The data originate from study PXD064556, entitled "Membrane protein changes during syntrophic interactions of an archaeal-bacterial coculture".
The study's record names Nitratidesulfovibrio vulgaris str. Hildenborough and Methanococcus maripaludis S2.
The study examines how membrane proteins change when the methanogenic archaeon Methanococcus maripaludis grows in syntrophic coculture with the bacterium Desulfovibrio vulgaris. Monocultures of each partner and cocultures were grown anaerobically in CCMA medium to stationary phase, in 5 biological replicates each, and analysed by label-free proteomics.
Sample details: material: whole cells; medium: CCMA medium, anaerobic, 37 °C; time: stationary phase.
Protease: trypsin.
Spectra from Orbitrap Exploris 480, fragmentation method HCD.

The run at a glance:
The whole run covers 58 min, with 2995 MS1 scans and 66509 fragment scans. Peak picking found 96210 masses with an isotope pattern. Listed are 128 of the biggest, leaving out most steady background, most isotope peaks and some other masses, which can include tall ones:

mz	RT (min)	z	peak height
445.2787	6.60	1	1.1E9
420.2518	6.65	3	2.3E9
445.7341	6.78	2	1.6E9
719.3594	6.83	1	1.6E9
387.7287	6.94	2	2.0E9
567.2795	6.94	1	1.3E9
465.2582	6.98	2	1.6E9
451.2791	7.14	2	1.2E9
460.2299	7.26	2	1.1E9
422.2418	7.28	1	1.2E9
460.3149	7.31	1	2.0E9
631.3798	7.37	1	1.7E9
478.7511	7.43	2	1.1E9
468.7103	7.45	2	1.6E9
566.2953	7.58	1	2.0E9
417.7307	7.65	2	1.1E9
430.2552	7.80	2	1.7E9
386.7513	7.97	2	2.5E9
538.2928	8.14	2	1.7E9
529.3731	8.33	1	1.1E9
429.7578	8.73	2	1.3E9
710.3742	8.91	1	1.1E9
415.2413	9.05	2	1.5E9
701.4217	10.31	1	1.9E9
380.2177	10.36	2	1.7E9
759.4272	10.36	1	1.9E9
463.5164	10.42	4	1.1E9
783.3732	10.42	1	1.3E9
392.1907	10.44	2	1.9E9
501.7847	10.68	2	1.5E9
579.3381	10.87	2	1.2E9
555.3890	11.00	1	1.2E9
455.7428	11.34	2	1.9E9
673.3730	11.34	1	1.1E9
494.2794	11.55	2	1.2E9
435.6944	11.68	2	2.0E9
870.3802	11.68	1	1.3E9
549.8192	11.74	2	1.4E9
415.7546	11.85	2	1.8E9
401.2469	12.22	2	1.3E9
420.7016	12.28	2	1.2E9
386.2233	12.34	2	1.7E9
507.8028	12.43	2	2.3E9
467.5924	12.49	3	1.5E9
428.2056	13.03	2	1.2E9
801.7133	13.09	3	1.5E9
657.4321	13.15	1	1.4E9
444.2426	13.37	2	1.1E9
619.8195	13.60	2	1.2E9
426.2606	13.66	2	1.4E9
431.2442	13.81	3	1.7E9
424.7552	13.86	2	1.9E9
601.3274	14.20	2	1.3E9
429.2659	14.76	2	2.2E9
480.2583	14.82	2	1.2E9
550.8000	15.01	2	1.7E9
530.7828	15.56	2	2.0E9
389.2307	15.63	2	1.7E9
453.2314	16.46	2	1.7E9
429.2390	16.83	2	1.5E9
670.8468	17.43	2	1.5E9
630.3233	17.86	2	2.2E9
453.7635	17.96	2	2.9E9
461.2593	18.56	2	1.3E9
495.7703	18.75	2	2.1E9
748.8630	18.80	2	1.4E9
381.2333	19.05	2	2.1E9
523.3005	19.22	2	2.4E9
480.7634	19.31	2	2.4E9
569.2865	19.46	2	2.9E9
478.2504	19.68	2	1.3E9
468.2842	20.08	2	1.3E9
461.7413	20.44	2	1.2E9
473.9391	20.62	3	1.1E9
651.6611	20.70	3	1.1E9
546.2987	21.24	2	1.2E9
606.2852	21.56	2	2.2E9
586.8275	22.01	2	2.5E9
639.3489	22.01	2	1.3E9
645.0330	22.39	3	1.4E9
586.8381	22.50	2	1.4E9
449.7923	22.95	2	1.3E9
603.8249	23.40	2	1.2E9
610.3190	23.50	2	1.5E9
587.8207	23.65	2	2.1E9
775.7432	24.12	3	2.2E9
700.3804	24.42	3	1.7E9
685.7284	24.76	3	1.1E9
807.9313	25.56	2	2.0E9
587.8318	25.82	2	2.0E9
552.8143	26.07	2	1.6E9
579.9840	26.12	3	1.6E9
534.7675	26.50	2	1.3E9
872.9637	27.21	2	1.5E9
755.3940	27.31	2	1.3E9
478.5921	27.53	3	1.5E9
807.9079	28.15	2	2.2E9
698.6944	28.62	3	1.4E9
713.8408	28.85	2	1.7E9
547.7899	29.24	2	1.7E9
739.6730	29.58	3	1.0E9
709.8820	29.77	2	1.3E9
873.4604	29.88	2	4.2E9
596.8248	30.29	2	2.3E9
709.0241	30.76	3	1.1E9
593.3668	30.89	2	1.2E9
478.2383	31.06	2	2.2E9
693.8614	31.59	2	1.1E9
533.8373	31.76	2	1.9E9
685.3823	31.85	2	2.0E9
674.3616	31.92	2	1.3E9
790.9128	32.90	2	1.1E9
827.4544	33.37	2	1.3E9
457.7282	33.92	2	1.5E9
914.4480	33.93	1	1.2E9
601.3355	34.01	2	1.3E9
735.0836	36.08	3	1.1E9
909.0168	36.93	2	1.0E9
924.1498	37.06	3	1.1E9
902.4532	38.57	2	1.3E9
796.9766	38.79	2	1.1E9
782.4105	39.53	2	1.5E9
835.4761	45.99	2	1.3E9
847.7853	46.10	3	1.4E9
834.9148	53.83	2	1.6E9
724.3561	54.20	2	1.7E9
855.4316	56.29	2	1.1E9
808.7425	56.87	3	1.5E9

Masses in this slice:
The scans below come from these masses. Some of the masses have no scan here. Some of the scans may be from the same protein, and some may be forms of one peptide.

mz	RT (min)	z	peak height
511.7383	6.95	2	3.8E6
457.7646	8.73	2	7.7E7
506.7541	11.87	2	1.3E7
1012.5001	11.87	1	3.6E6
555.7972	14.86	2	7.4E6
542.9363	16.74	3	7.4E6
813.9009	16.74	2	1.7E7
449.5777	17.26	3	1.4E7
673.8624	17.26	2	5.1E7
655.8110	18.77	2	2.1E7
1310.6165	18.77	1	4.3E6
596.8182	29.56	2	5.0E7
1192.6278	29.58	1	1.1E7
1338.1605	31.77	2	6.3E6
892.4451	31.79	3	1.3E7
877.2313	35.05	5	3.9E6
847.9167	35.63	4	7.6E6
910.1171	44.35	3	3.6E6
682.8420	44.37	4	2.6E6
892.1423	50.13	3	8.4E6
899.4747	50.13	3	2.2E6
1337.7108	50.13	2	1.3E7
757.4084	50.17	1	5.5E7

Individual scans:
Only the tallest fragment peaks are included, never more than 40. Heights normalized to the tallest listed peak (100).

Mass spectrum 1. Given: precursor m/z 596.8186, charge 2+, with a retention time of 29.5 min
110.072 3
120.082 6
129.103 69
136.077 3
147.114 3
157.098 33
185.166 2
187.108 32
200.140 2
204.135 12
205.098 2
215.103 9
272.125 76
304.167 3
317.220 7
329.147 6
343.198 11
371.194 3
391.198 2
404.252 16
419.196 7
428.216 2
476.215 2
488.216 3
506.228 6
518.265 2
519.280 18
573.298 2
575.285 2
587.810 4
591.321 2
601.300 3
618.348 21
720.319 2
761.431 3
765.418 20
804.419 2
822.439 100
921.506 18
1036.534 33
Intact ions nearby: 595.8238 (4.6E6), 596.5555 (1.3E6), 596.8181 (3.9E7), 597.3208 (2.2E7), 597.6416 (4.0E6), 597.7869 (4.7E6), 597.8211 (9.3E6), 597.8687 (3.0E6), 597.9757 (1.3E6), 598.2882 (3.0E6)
Possible identities:
  GVDVGFVDSIGK | 0.99
Protein: Hemolysin-type calcium-binding repeat protein (DVU_1012, Q72DB7, Nitratidesulfovibrio vulgaris)
Assignments: 120.082 [imm(F)], 129.103 [a2], 147.114 [y1], 157.098 [b2], 187.108 [y2-NH3], 204.135 [y2], 205.098 [internal GF], 215.103 [internal VD], 272.125 [b3], 304.167 [internal VGF], 317.220 [y3], 343.198 [a4], 371.194 [b4], 404.252 [y4], 419.196 [internal DVGF], 428.216 [b5], 519.280 [y5], 575.285 [b6], 587.810 [prec-H2O 2+], 618.348 [y6], 765.418 [y7], 822.439 [y8], 921.506 [y9], 1036.534 [y10]

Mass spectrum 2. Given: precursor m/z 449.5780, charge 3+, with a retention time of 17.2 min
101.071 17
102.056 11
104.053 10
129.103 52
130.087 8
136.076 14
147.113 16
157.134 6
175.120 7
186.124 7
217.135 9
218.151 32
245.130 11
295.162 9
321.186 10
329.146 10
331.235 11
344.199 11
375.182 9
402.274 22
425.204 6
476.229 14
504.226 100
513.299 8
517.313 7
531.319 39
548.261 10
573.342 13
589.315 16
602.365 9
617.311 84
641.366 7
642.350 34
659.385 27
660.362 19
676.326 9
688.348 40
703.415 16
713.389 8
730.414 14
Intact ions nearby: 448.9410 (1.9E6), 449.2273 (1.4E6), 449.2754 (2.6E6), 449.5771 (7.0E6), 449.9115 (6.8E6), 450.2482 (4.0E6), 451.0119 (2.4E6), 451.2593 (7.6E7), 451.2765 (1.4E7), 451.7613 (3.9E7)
Possible identities:
  SRMELAQEAIAK | 0.99
Protein: Hemolysin-type calcium-binding repeat protein (DVU_1012, Q72DB7, Nitratidesulfovibrio vulgaris)
Assignments: 101.071 [imm(Q)], 102.056 [imm(E)], 104.053 [imm(M)], 129.103 [y1-H2O], 130.087 [y1-NH3], 147.113 [y1], 218.151 [y2], 321.186 [y6-H2O 2+], 329.146 [internal AQE], 331.235 [y3], 375.182 [b3], 402.274 [y4], 476.229 [a4], 504.226 [b4], 531.319 [y5], 589.315 [a5], 617.311 [b5], 641.366 [y6-H2O], 642.350 [y6-NH3], 688.348 [b6], 713.389 [y7-NH3], 730.414 [y7]

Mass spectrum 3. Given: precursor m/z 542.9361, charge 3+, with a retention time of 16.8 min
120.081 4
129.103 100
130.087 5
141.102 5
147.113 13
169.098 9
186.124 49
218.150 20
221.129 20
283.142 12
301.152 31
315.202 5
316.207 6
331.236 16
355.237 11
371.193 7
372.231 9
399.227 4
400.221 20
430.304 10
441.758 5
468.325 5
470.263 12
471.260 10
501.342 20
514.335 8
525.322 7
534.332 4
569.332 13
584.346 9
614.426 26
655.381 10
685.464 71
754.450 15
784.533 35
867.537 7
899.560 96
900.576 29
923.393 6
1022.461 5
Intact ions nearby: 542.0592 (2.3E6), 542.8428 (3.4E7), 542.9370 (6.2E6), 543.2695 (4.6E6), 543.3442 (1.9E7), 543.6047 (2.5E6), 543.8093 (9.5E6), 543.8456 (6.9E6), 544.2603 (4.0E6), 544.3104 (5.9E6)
Possible identities:
  TFEVKVTDTSGDEAK | 0.90
Protein: Hemolysin-type calcium-binding repeat protein (DVU_1012, Q72DB7, Nitratidesulfovibrio vulgaris)
Assignments: 120.081 [imm(F)], 129.103 [y1-H2O], 130.087 [y1-NH3], 147.113 [y1], 218.150 [y2], 221.129 [a2], 923.393 [y9], 1022.461 [y10]
Another precursor seems to contribute: GKDVAIAVIAK (2+, m/z 542.84): 186.124 [b2], 301.152 [b3], 331.236 [y3], 400.221 [b4], 430.304 [y4], 501.342 [y5], 614.426 [y6], 655.381 [b7], 685.464 [y7], 754.450 [b8], 784.533 [y8], 899.560 [y9]

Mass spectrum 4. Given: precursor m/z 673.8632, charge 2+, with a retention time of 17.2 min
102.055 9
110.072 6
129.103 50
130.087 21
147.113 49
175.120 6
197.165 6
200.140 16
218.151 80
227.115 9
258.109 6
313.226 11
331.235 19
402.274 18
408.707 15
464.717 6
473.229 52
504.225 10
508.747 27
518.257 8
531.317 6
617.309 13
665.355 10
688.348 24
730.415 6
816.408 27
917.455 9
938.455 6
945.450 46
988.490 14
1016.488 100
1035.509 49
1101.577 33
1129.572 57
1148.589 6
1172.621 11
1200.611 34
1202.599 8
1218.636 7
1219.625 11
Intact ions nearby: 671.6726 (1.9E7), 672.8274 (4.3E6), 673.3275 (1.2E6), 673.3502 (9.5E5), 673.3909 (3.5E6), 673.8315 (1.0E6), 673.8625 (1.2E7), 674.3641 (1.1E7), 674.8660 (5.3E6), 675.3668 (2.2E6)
Same neutral mass as scan 2, in a different charge state and at about the same time. Shared peaks include that scan's b5, b6, y1, y2, y3, y4, y5 and y7.
Possible identities:
  SRMELAQEAIAK | 0.99
Protein: Hemolysin-type calcium-binding repeat protein (DVU_1012, Q72DB7, Nitratidesulfovibrio vulgaris)
Assignments: 102.055 [imm(E)], 129.103 [y1-H2O], 130.087 [y1-NH3], 147.113 [y1], 200.140 [y2-H2O], 218.151 [y2], 227.115 [b2-NH3], 258.109 [internal QE], 313.226 [y3-H2O], 331.235 [y3], 402.274 [y4], 408.707 [b7 2+], 464.717 [b8-NH3 2+], 473.229 [b8 2+], 504.225 [b4], 508.747 [b9 2+], 531.317 [y5], 617.309 [b5], 688.348 [b6], 730.415 [y7], 816.408 [b7], 917.455 [a8], 945.450 [b8], 988.490 [a9], 1016.488 [b9], 1101.577 [a10], 1129.572 [b10], 1172.621 [a11], 1200.611 [b11]

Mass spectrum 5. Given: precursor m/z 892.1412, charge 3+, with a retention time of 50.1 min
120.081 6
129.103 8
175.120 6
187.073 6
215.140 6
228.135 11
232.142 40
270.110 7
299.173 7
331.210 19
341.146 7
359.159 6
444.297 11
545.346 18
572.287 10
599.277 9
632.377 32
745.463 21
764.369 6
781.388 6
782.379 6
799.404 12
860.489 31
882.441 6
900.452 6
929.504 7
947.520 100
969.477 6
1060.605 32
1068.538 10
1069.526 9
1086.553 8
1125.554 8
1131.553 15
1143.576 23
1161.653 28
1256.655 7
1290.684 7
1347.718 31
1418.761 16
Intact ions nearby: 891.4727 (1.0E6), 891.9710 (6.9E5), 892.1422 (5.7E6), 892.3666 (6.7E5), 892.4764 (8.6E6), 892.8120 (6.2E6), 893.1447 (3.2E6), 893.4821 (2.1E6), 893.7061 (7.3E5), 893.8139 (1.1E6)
Possible identities:
  INANGESITSVGIAGETISDLSTLVGR | 0.99
Protein: Hemolysin-type calcium-binding repeat protein (DVU_1012, Q72DB7, Nitratidesulfovibrio vulgaris)
Assignments: 175.120 [y1], 187.073 [internal GE], 215.140 [internal IT], 228.135 [b2], 232.142 [y2], 299.173 [b3], 331.210 [y3], 359.159 [internal AGET], 444.297 [y4], 545.346 [y5], 599.277 [b6], 632.377 [y6], 745.463 [y7], 781.388 [b8-H2O], 782.379 [b8-NH3], 799.404 [b8], 860.489 [y8], 882.441 [b9-H2O], 900.452 [b9], 929.504 [y9-H2O], 947.520 [y9], 969.477 [b10-H2O], 1060.605 [y10], 1068.538 [b11-H2O], 1069.526 [b11-NH3], 1086.553 [b11], 1125.554 [b12-H2O], 1143.576 [b12], 1161.653 [y11], 1256.655 [b13], 1290.684 [y12], 1347.718 [y13], 1418.761 [y14]

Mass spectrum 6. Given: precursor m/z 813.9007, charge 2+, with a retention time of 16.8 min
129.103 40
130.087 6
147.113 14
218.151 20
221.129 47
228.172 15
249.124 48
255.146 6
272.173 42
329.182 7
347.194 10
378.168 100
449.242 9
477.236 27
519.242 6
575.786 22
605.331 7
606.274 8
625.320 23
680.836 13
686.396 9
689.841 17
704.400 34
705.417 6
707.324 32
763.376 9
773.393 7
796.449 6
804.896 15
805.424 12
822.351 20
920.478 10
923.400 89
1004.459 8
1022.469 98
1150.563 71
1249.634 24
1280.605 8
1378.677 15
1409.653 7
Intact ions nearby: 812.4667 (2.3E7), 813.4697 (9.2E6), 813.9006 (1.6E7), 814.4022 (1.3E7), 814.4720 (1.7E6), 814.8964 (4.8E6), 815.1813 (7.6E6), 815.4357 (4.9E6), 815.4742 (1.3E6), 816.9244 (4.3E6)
The same neutral mass as scan 3, in a different charge state and at about the same time. Shared peaks include that scan's y1, y2, y9 and y10.
Possible identities:
  TFEVKVTDTSGDEAK | 0.99
Protein: Hemolysin-type calcium-binding repeat protein (DVU_1012, Q72DB7, Nitratidesulfovibrio vulgaris)
Assignments: 129.103 [y1-H2O], 130.087 [y1-NH3], 147.113 [y1], 218.151 [y2], 221.129 [a2], 228.172 [internal VK], 249.124 [b2], 329.182 [y3-H2O], 347.194 [y3], 378.168 [b3], 449.242 [a4], 477.236 [b4], 519.242 [y5], 575.786 [y11 2+], 605.331 [b5], 606.274 [y6], 625.320 [y12 2+], 680.836 [y13-H2O 2+], 686.396 [b6-H2O], 689.841 [y13 2+], 704.400 [b6], 707.324 [y7], 763.376 [y14 2+], 804.896 [prec-H2O 2+], 822.351 [y8], 920.478 [b8], 923.400 [y9], 1004.459 [y10-H2O], 1022.469 [y10], 1150.563 [y11], 1249.634 [y12], 1280.605 [b12], 1378.677 [y13], 1409.653 [b13]

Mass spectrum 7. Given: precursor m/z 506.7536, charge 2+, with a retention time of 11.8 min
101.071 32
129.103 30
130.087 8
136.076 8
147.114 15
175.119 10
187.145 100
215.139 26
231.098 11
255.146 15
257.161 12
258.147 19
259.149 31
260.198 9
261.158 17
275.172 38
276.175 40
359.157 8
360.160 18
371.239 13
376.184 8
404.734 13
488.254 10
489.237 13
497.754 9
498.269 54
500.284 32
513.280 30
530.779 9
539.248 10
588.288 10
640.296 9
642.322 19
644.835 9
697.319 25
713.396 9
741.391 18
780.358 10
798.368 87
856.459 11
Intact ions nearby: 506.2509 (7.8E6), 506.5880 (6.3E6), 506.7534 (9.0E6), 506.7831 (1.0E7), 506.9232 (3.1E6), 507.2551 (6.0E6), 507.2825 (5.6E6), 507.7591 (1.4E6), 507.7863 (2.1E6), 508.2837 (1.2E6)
Possible identities:
  TLTGTYDGGK | 0.99
Protein: Hemolysin-type calcium-binding repeat protein (DVU_1012, Q72DB7, Nitratidesulfovibrio vulgaris)
Assignments: 129.103 [y1-H2O], 130.087 [y1-NH3], 136.076 [imm(Y)], 147.114 [y1], 187.145 [a2], 215.139 [b2], 261.158 [y3], 359.157 [y4-NH3], 376.184 [y4], 539.248 [y5], 640.296 [y6], 697.319 [y7], 780.358 [y8-H2O], 798.368 [y8]
Another precursor seems to contribute: RLQDEVPR (2+, m/z 506.78): 175.119 [y1], 371.239 [y3], 500.284 [y4], 513.280 [b4], 642.322 [b5], 741.391 [b6], 856.459 [y7]

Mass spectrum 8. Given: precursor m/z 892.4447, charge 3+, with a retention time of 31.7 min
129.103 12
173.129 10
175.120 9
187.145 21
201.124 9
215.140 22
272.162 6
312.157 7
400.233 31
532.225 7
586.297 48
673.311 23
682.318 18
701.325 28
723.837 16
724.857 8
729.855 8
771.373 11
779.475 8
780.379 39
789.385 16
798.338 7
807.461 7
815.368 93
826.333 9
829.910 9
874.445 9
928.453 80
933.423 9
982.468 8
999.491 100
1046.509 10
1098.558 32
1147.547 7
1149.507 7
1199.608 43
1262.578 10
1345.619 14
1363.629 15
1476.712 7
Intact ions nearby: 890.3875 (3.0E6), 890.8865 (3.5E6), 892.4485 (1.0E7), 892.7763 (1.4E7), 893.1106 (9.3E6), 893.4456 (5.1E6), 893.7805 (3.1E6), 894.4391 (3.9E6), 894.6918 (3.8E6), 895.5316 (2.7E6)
Possible identities:
  ITDSDGDTKLTDTITVAINDGEGPAR | 0.99
Protein: Hemolysin-type calcium-binding repeat protein (DVU_1012, Q72DB7, Nitratidesulfovibrio vulgaris)
Assignments: 173.129 [internal TV-CO], 175.120 [y1], 187.145 [a2], 201.124 [internal TV], 215.140 [b2], 272.162 [internal TVA], 312.157 [b3-H2O], 400.233 [y4], 532.225 [b5], 586.297 [y6], 673.311 [b13-H2O 2+], 682.318 [b13 2+], 701.325 [y7], 729.855 [b14-H2O 2+], 780.379 [b15-H2O 2+], 789.385 [b15 2+], 798.338 [y8-NH3], 815.368 [y8], 829.910 [b16-H2O 2+], 874.445 [b17 2+], 928.453 [y9], 933.423 [b9], 982.468 [y10-NH3], 999.491 [y10], 1046.509 [b10], 1098.558 [y11], 1147.547 [b11], 1199.608 [y12], 1262.578 [b12], 1345.619 [b13-H2O], 1363.629 [b13], 1476.712 [b14]

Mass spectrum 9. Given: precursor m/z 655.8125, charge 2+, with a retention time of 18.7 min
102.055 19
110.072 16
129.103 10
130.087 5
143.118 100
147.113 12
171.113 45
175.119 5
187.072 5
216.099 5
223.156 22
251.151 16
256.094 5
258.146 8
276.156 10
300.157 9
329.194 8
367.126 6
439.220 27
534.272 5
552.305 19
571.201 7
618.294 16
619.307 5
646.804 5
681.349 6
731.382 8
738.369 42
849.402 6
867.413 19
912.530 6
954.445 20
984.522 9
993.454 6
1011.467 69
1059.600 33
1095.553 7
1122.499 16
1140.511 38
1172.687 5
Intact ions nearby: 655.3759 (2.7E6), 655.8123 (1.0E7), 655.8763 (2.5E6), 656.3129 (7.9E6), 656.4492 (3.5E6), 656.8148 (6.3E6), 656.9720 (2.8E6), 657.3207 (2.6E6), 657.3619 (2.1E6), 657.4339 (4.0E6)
Possible identities:
  GLEGSEGELYEK | 0.99
Protein: Hemolysin-type calcium-binding repeat protein (DVU_1012, Q72DB7, Nitratidesulfovibrio vulgaris)
Assignments: 102.055 [imm(E)], 129.103 [y1-H2O], 130.087 [y1-NH3], 143.118 [a2], 147.113 [y1], 171.113 [b2], 187.072 [internal EG], 258.146 [y2-H2O], 276.156 [y2], 300.157 [b3], 439.220 [y3], 552.305 [y4], 618.294 [y11-H2O 2+], 646.804 [prec-H2O 2+], 681.349 [y5], 738.369 [y6], 849.402 [y7-H2O], 867.413 [y7], 954.445 [y8], 993.454 [y9-H2O], 1011.467 [y9], 1122.499 [y10-H2O], 1140.511 [y10]

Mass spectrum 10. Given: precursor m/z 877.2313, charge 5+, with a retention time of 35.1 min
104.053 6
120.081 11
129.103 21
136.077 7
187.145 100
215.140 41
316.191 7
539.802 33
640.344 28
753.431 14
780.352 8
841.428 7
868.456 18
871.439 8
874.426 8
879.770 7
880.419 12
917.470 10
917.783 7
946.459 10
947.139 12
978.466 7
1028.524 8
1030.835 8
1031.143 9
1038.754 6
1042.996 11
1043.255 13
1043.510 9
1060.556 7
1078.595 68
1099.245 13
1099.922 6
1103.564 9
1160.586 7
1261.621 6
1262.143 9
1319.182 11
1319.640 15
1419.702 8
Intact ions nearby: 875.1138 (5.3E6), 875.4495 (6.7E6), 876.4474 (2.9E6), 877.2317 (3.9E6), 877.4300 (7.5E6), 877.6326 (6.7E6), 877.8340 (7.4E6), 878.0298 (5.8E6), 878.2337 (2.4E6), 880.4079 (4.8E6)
Possible identities:
  TLTGTYDGGKTAFTMSLDTTDGEWHFDQKVPLDLPGTTHK | 0.90
Protein: Hemolysin-type calcium-binding repeat protein (DVU_1012, Q72DB7, Nitratidesulfovibrio vulgaris)
Assignments: 104.053 [imm(M)], 120.081 [imm(F)], 129.103 [y1-H2O], 136.077 [imm(Y)], 187.145 [a2], 215.140 [b2], 316.191 [b3], 539.802 [y10 2+], 640.344 [y6], 753.431 [y7], 841.428 [y22 3+], 868.456 [y8], 879.770 [y23 3+], 917.470 [y24 3+], 946.459 [y25 3+], 1078.595 [y10], 1160.586 [y20 2+], 1261.621 [y22 2+]

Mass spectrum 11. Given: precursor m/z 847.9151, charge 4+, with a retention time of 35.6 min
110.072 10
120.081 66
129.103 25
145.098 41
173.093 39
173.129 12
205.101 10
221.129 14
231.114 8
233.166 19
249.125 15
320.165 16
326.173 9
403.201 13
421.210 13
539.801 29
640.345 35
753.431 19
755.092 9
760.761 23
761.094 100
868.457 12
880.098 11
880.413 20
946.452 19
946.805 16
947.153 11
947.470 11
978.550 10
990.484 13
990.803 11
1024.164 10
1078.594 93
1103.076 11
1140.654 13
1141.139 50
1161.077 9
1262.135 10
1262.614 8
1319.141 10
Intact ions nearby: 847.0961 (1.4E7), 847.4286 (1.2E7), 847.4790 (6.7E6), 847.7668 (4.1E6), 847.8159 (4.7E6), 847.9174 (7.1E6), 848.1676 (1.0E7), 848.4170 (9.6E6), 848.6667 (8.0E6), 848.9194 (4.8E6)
Compared with scan 10, the neutral mass is about 993.49 Da lighter. The peaks in common include that scan's y6, y7, y8, y10 and y10 2+.
Possible identities:
  TAFTMSLDTTDGEWHFDQKVPLDLPGTTHK | 0.90
Protein: Hemolysin-type calcium-binding repeat protein (DVU_1012, Q72DB7, Nitratidesulfovibrio vulgaris)
Assignments: 110.072 [imm(H)], 120.081 [imm(F)], 129.103 [y1-H2O], 145.098 [a2], 173.093 [b2], 221.129 [internal FT-CO], 231.114 [internal FT-H2O], 249.125 [internal FT], 320.165 [b3], 326.173 [internal PLD], 403.201 [b4-H2O], 421.210 [b4], 539.801 [y10 2+], 640.345 [y6], 753.431 [y7], 868.457 [y8], 1078.594 [y10], 1319.141 [y23 2+]

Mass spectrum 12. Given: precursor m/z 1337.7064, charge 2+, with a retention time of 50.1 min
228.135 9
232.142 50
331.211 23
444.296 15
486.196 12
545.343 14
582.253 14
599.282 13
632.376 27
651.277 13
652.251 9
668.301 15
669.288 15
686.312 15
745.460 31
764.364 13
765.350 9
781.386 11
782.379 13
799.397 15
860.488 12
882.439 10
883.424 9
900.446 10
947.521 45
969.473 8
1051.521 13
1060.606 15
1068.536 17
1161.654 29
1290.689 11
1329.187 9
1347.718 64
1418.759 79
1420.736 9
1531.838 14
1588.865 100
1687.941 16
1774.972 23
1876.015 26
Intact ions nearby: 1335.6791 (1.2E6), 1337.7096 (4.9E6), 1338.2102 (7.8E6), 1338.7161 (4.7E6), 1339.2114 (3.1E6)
Same neutral mass as scan 5, at another charge and at about the same time. Recurring here: scan 5's y7, y8, y9, y10, y11, y12, y13 and y14.
Possible identities:
  INANGESITSVGIAGETISDLSTLVGR | 0.99
Protein: Hemolysin-type calcium-binding repeat protein (DVU_1012, Q72DB7, Nitratidesulfovibrio vulgaris)
Assignments: 228.135 [b2], 232.142 [y2], 331.211 [y3], 444.296 [y4], 545.343 [y5], 582.253 [b6-NH3], 599.282 [b6], 632.376 [y6], 668.301 [b7-H2O], 669.288 [b7-NH3], 686.312 [b7], 745.460 [y7], 781.386 [b8-H2O], 782.379 [b8-NH3], 799.397 [b8], 860.488 [y8], 882.439 [b9-H2O], 883.424 [b9-NH3], 900.446 [b9], 947.521 [y9], 969.473 [b10-H2O], 1060.606 [y10], 1068.536 [b11-H2O], 1161.654 [y11], 1290.689 [y12], 1329.187 [prec-NH3 2+], 1347.718 [y13], 1418.759 [y14], 1531.838 [y15], 1588.865 [y16], 1687.941 [y17], 1774.972 [y18], 1876.015 [y19]

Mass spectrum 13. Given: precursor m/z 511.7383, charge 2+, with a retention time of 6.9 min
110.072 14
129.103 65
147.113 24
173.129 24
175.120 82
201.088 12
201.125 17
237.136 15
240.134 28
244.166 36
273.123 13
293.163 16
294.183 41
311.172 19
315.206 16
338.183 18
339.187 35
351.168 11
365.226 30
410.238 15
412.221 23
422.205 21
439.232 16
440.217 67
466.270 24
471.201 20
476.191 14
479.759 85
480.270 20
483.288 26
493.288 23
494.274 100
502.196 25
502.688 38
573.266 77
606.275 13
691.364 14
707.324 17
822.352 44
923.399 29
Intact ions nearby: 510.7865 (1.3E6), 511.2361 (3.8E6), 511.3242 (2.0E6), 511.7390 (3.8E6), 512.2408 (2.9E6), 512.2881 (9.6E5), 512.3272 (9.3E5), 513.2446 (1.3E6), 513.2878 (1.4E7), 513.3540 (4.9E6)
Compared with scan 6, the neutral mass is about 604.32 Da lighter. Recurring here: scan 6's y1, y6, y7, y8 and y9.
Possible identities:
  VTDTSGDEAK | 0.90
Protein: Hemolysin-type calcium-binding repeat protein (DVU_1012, Q72DB7, Nitratidesulfovibrio vulgaris)
Assignments: 129.103 [y1-H2O], 147.113 [y1], 173.129 [a2], 201.125 [b2], 606.275 [y6], 707.324 [y7], 822.352 [y8], 923.399 [y9]

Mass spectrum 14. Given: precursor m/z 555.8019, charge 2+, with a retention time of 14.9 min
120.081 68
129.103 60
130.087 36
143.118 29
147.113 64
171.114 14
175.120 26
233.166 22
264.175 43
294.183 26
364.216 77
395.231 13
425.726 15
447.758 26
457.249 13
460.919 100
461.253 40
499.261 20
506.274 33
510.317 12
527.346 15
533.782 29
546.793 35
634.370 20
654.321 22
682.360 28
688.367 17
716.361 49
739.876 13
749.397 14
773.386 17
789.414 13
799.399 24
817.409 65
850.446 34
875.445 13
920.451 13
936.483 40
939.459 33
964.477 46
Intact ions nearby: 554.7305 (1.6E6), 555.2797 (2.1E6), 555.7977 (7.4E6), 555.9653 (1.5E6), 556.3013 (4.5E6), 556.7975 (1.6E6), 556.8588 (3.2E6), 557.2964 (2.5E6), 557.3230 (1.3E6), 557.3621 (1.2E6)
Possible identities:
  TDRLTETFK | 0.90
Protein: Hemolysin-type calcium-binding repeat protein (DVU_1012, Q72DB7, Nitratidesulfovibrio vulgaris)
Assignments: 120.081 [imm(F)], 129.103 [y1-H2O], 130.087 [y1-NH3], 147.113 [y1], 294.183 [y2], 395.231 [y3], 447.758 [y7 2+], 546.793 [prec-H2O 2+], 688.367 [a6], 716.361 [b6], 789.414 [a7], 799.399 [b7-H2O], 817.409 [b7], 936.483 [a8], 964.477 [b8]

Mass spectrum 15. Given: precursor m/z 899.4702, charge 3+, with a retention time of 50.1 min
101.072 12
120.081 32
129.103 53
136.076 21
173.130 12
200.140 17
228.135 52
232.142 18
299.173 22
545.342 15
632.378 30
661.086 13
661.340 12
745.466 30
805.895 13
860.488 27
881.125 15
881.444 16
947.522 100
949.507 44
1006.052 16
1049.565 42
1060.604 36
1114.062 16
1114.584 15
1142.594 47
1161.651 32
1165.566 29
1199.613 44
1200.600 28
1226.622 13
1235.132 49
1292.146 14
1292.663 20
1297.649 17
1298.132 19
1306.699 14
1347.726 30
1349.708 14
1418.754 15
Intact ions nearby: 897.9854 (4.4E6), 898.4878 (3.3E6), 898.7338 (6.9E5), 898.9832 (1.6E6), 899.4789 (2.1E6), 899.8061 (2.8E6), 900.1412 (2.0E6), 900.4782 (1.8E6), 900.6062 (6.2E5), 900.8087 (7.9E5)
Possible identities: unknown

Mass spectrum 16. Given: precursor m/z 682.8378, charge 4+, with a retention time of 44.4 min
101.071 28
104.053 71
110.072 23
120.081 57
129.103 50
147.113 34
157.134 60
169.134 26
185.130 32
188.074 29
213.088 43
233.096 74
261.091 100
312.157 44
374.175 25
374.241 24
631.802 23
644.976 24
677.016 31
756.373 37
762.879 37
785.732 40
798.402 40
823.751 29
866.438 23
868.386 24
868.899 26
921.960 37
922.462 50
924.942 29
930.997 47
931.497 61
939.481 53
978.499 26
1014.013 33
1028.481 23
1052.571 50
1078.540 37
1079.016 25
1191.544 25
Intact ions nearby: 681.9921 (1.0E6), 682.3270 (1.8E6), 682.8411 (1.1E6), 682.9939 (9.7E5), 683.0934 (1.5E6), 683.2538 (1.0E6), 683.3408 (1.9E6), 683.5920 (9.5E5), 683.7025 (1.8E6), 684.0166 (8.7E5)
Possible identities:
  MELAQEAIAKLMHAYDDMGHVNIK | 0.99
Protein: Hemolysin-type calcium-binding repeat protein (DVU_1012, Q72DB7, Nitratidesulfovibrio vulgaris)
Assignments: 101.071 [imm(Q)], 104.053 [imm(M)], 110.072 [imm(H)], 129.103 [y1-H2O], 147.113 [y1], 233.096 [a2], 261.091 [b2], 374.175 [b3], 374.241 [y3], 631.802 [y11 2+], 785.732 [y21 3+], 866.438 [y23 3+], 921.960 [y16 2+], 922.462 [y16 2+ iso1], 978.499 [y17 2+], 1014.013 [y18 2+], 1028.481 [y9], 1078.540 [y19 2+], 1191.544 [y10]

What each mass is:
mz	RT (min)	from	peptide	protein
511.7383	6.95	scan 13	VTDTSGDEAK	Hemolysin-type calcium-binding repeat protein (Q72DB7)
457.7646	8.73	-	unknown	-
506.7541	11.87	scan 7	TLTGTYDGGK	Hemolysin-type calcium-binding repeat protein (Q72DB7)
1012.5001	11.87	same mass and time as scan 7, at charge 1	TLTGTYDGGK	Hemolysin-type calcium-binding repeat protein (Q72DB7)
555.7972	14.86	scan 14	TDRLTETFK	Hemolysin-type calcium-binding repeat protein (Q72DB7)
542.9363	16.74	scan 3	TFEVKVTDTSGDEAK	Hemolysin-type calcium-binding repeat protein (Q72DB7)
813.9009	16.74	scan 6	TFEVKVTDTSGDEAK	Hemolysin-type calcium-binding repeat protein (Q72DB7)
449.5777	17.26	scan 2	SRMELAQEAIAK	Hemolysin-type calcium-binding repeat protein (Q72DB7)
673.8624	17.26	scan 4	SRMELAQEAIAK	Hemolysin-type calcium-binding repeat protein (Q72DB7)
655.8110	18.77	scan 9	GLEGSEGELYEK	Hemolysin-type calcium-binding repeat protein (Q72DB7)
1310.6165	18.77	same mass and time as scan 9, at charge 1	GLEGSEGELYEK	Hemolysin-type calcium-binding repeat protein (Q72DB7)
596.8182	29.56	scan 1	GVDVGFVDSIGK	Hemolysin-type calcium-binding repeat protein (Q72DB7)
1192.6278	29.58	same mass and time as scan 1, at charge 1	GVDVGFVDSIGK	Hemolysin-type calcium-binding repeat protein (Q72DB7)
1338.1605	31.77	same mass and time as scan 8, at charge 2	ITDSDGDTKLTDTITVAINDGEGPAR	Hemolysin-type calcium-binding repeat protein (Q72DB7)
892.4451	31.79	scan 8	ITDSDGDTKLTDTITVAINDGEGPAR	Hemolysin-type calcium-binding repeat protein (Q72DB7)
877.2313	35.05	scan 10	TLTGTYDGGKTAFTMSLDTTDGEWHFDQKVPLDLPGTTHK	Hemolysin-type calcium-binding repeat protein (Q72DB7)
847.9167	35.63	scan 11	TAFTMSLDTTDGEWHFDQKVPLDLPGTTHK	Hemolysin-type calcium-binding repeat protein (Q72DB7)
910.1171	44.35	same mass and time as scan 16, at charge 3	MELAQEAIAKLMHAYDDMGHVNIK	Hemolysin-type calcium-binding repeat protein (Q72DB7)
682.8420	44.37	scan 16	MELAQEAIAKLMHAYDDMGHVNIK	Hemolysin-type calcium-binding repeat protein (Q72DB7)
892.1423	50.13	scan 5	INANGESITSVGIAGETISDLSTLVGR	Hemolysin-type calcium-binding repeat protein (Q72DB7)
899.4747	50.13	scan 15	unknown	-
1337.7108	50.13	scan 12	INANGESITSVGIAGETISDLSTLVGR	Hemolysin-type calcium-binding repeat protein (Q72DB7)
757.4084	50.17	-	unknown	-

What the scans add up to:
- Scans 1, 2, 3, 4, 5, 6, 7, 8, 9, 10, 11, 12, 13, 14 and 16: 12 peptides of Hemolysin-type calcium-binding repeat protein (DVU_1012, Q72DB7, Nitratidesulfovibrio vulgaris). These scans cover residues 1088-1113, 1353-1361, 1391-1402, 1692-1703, 1750-1789, 1870-1896, 2200-2214 and 2264-2289 of its 3038 residues.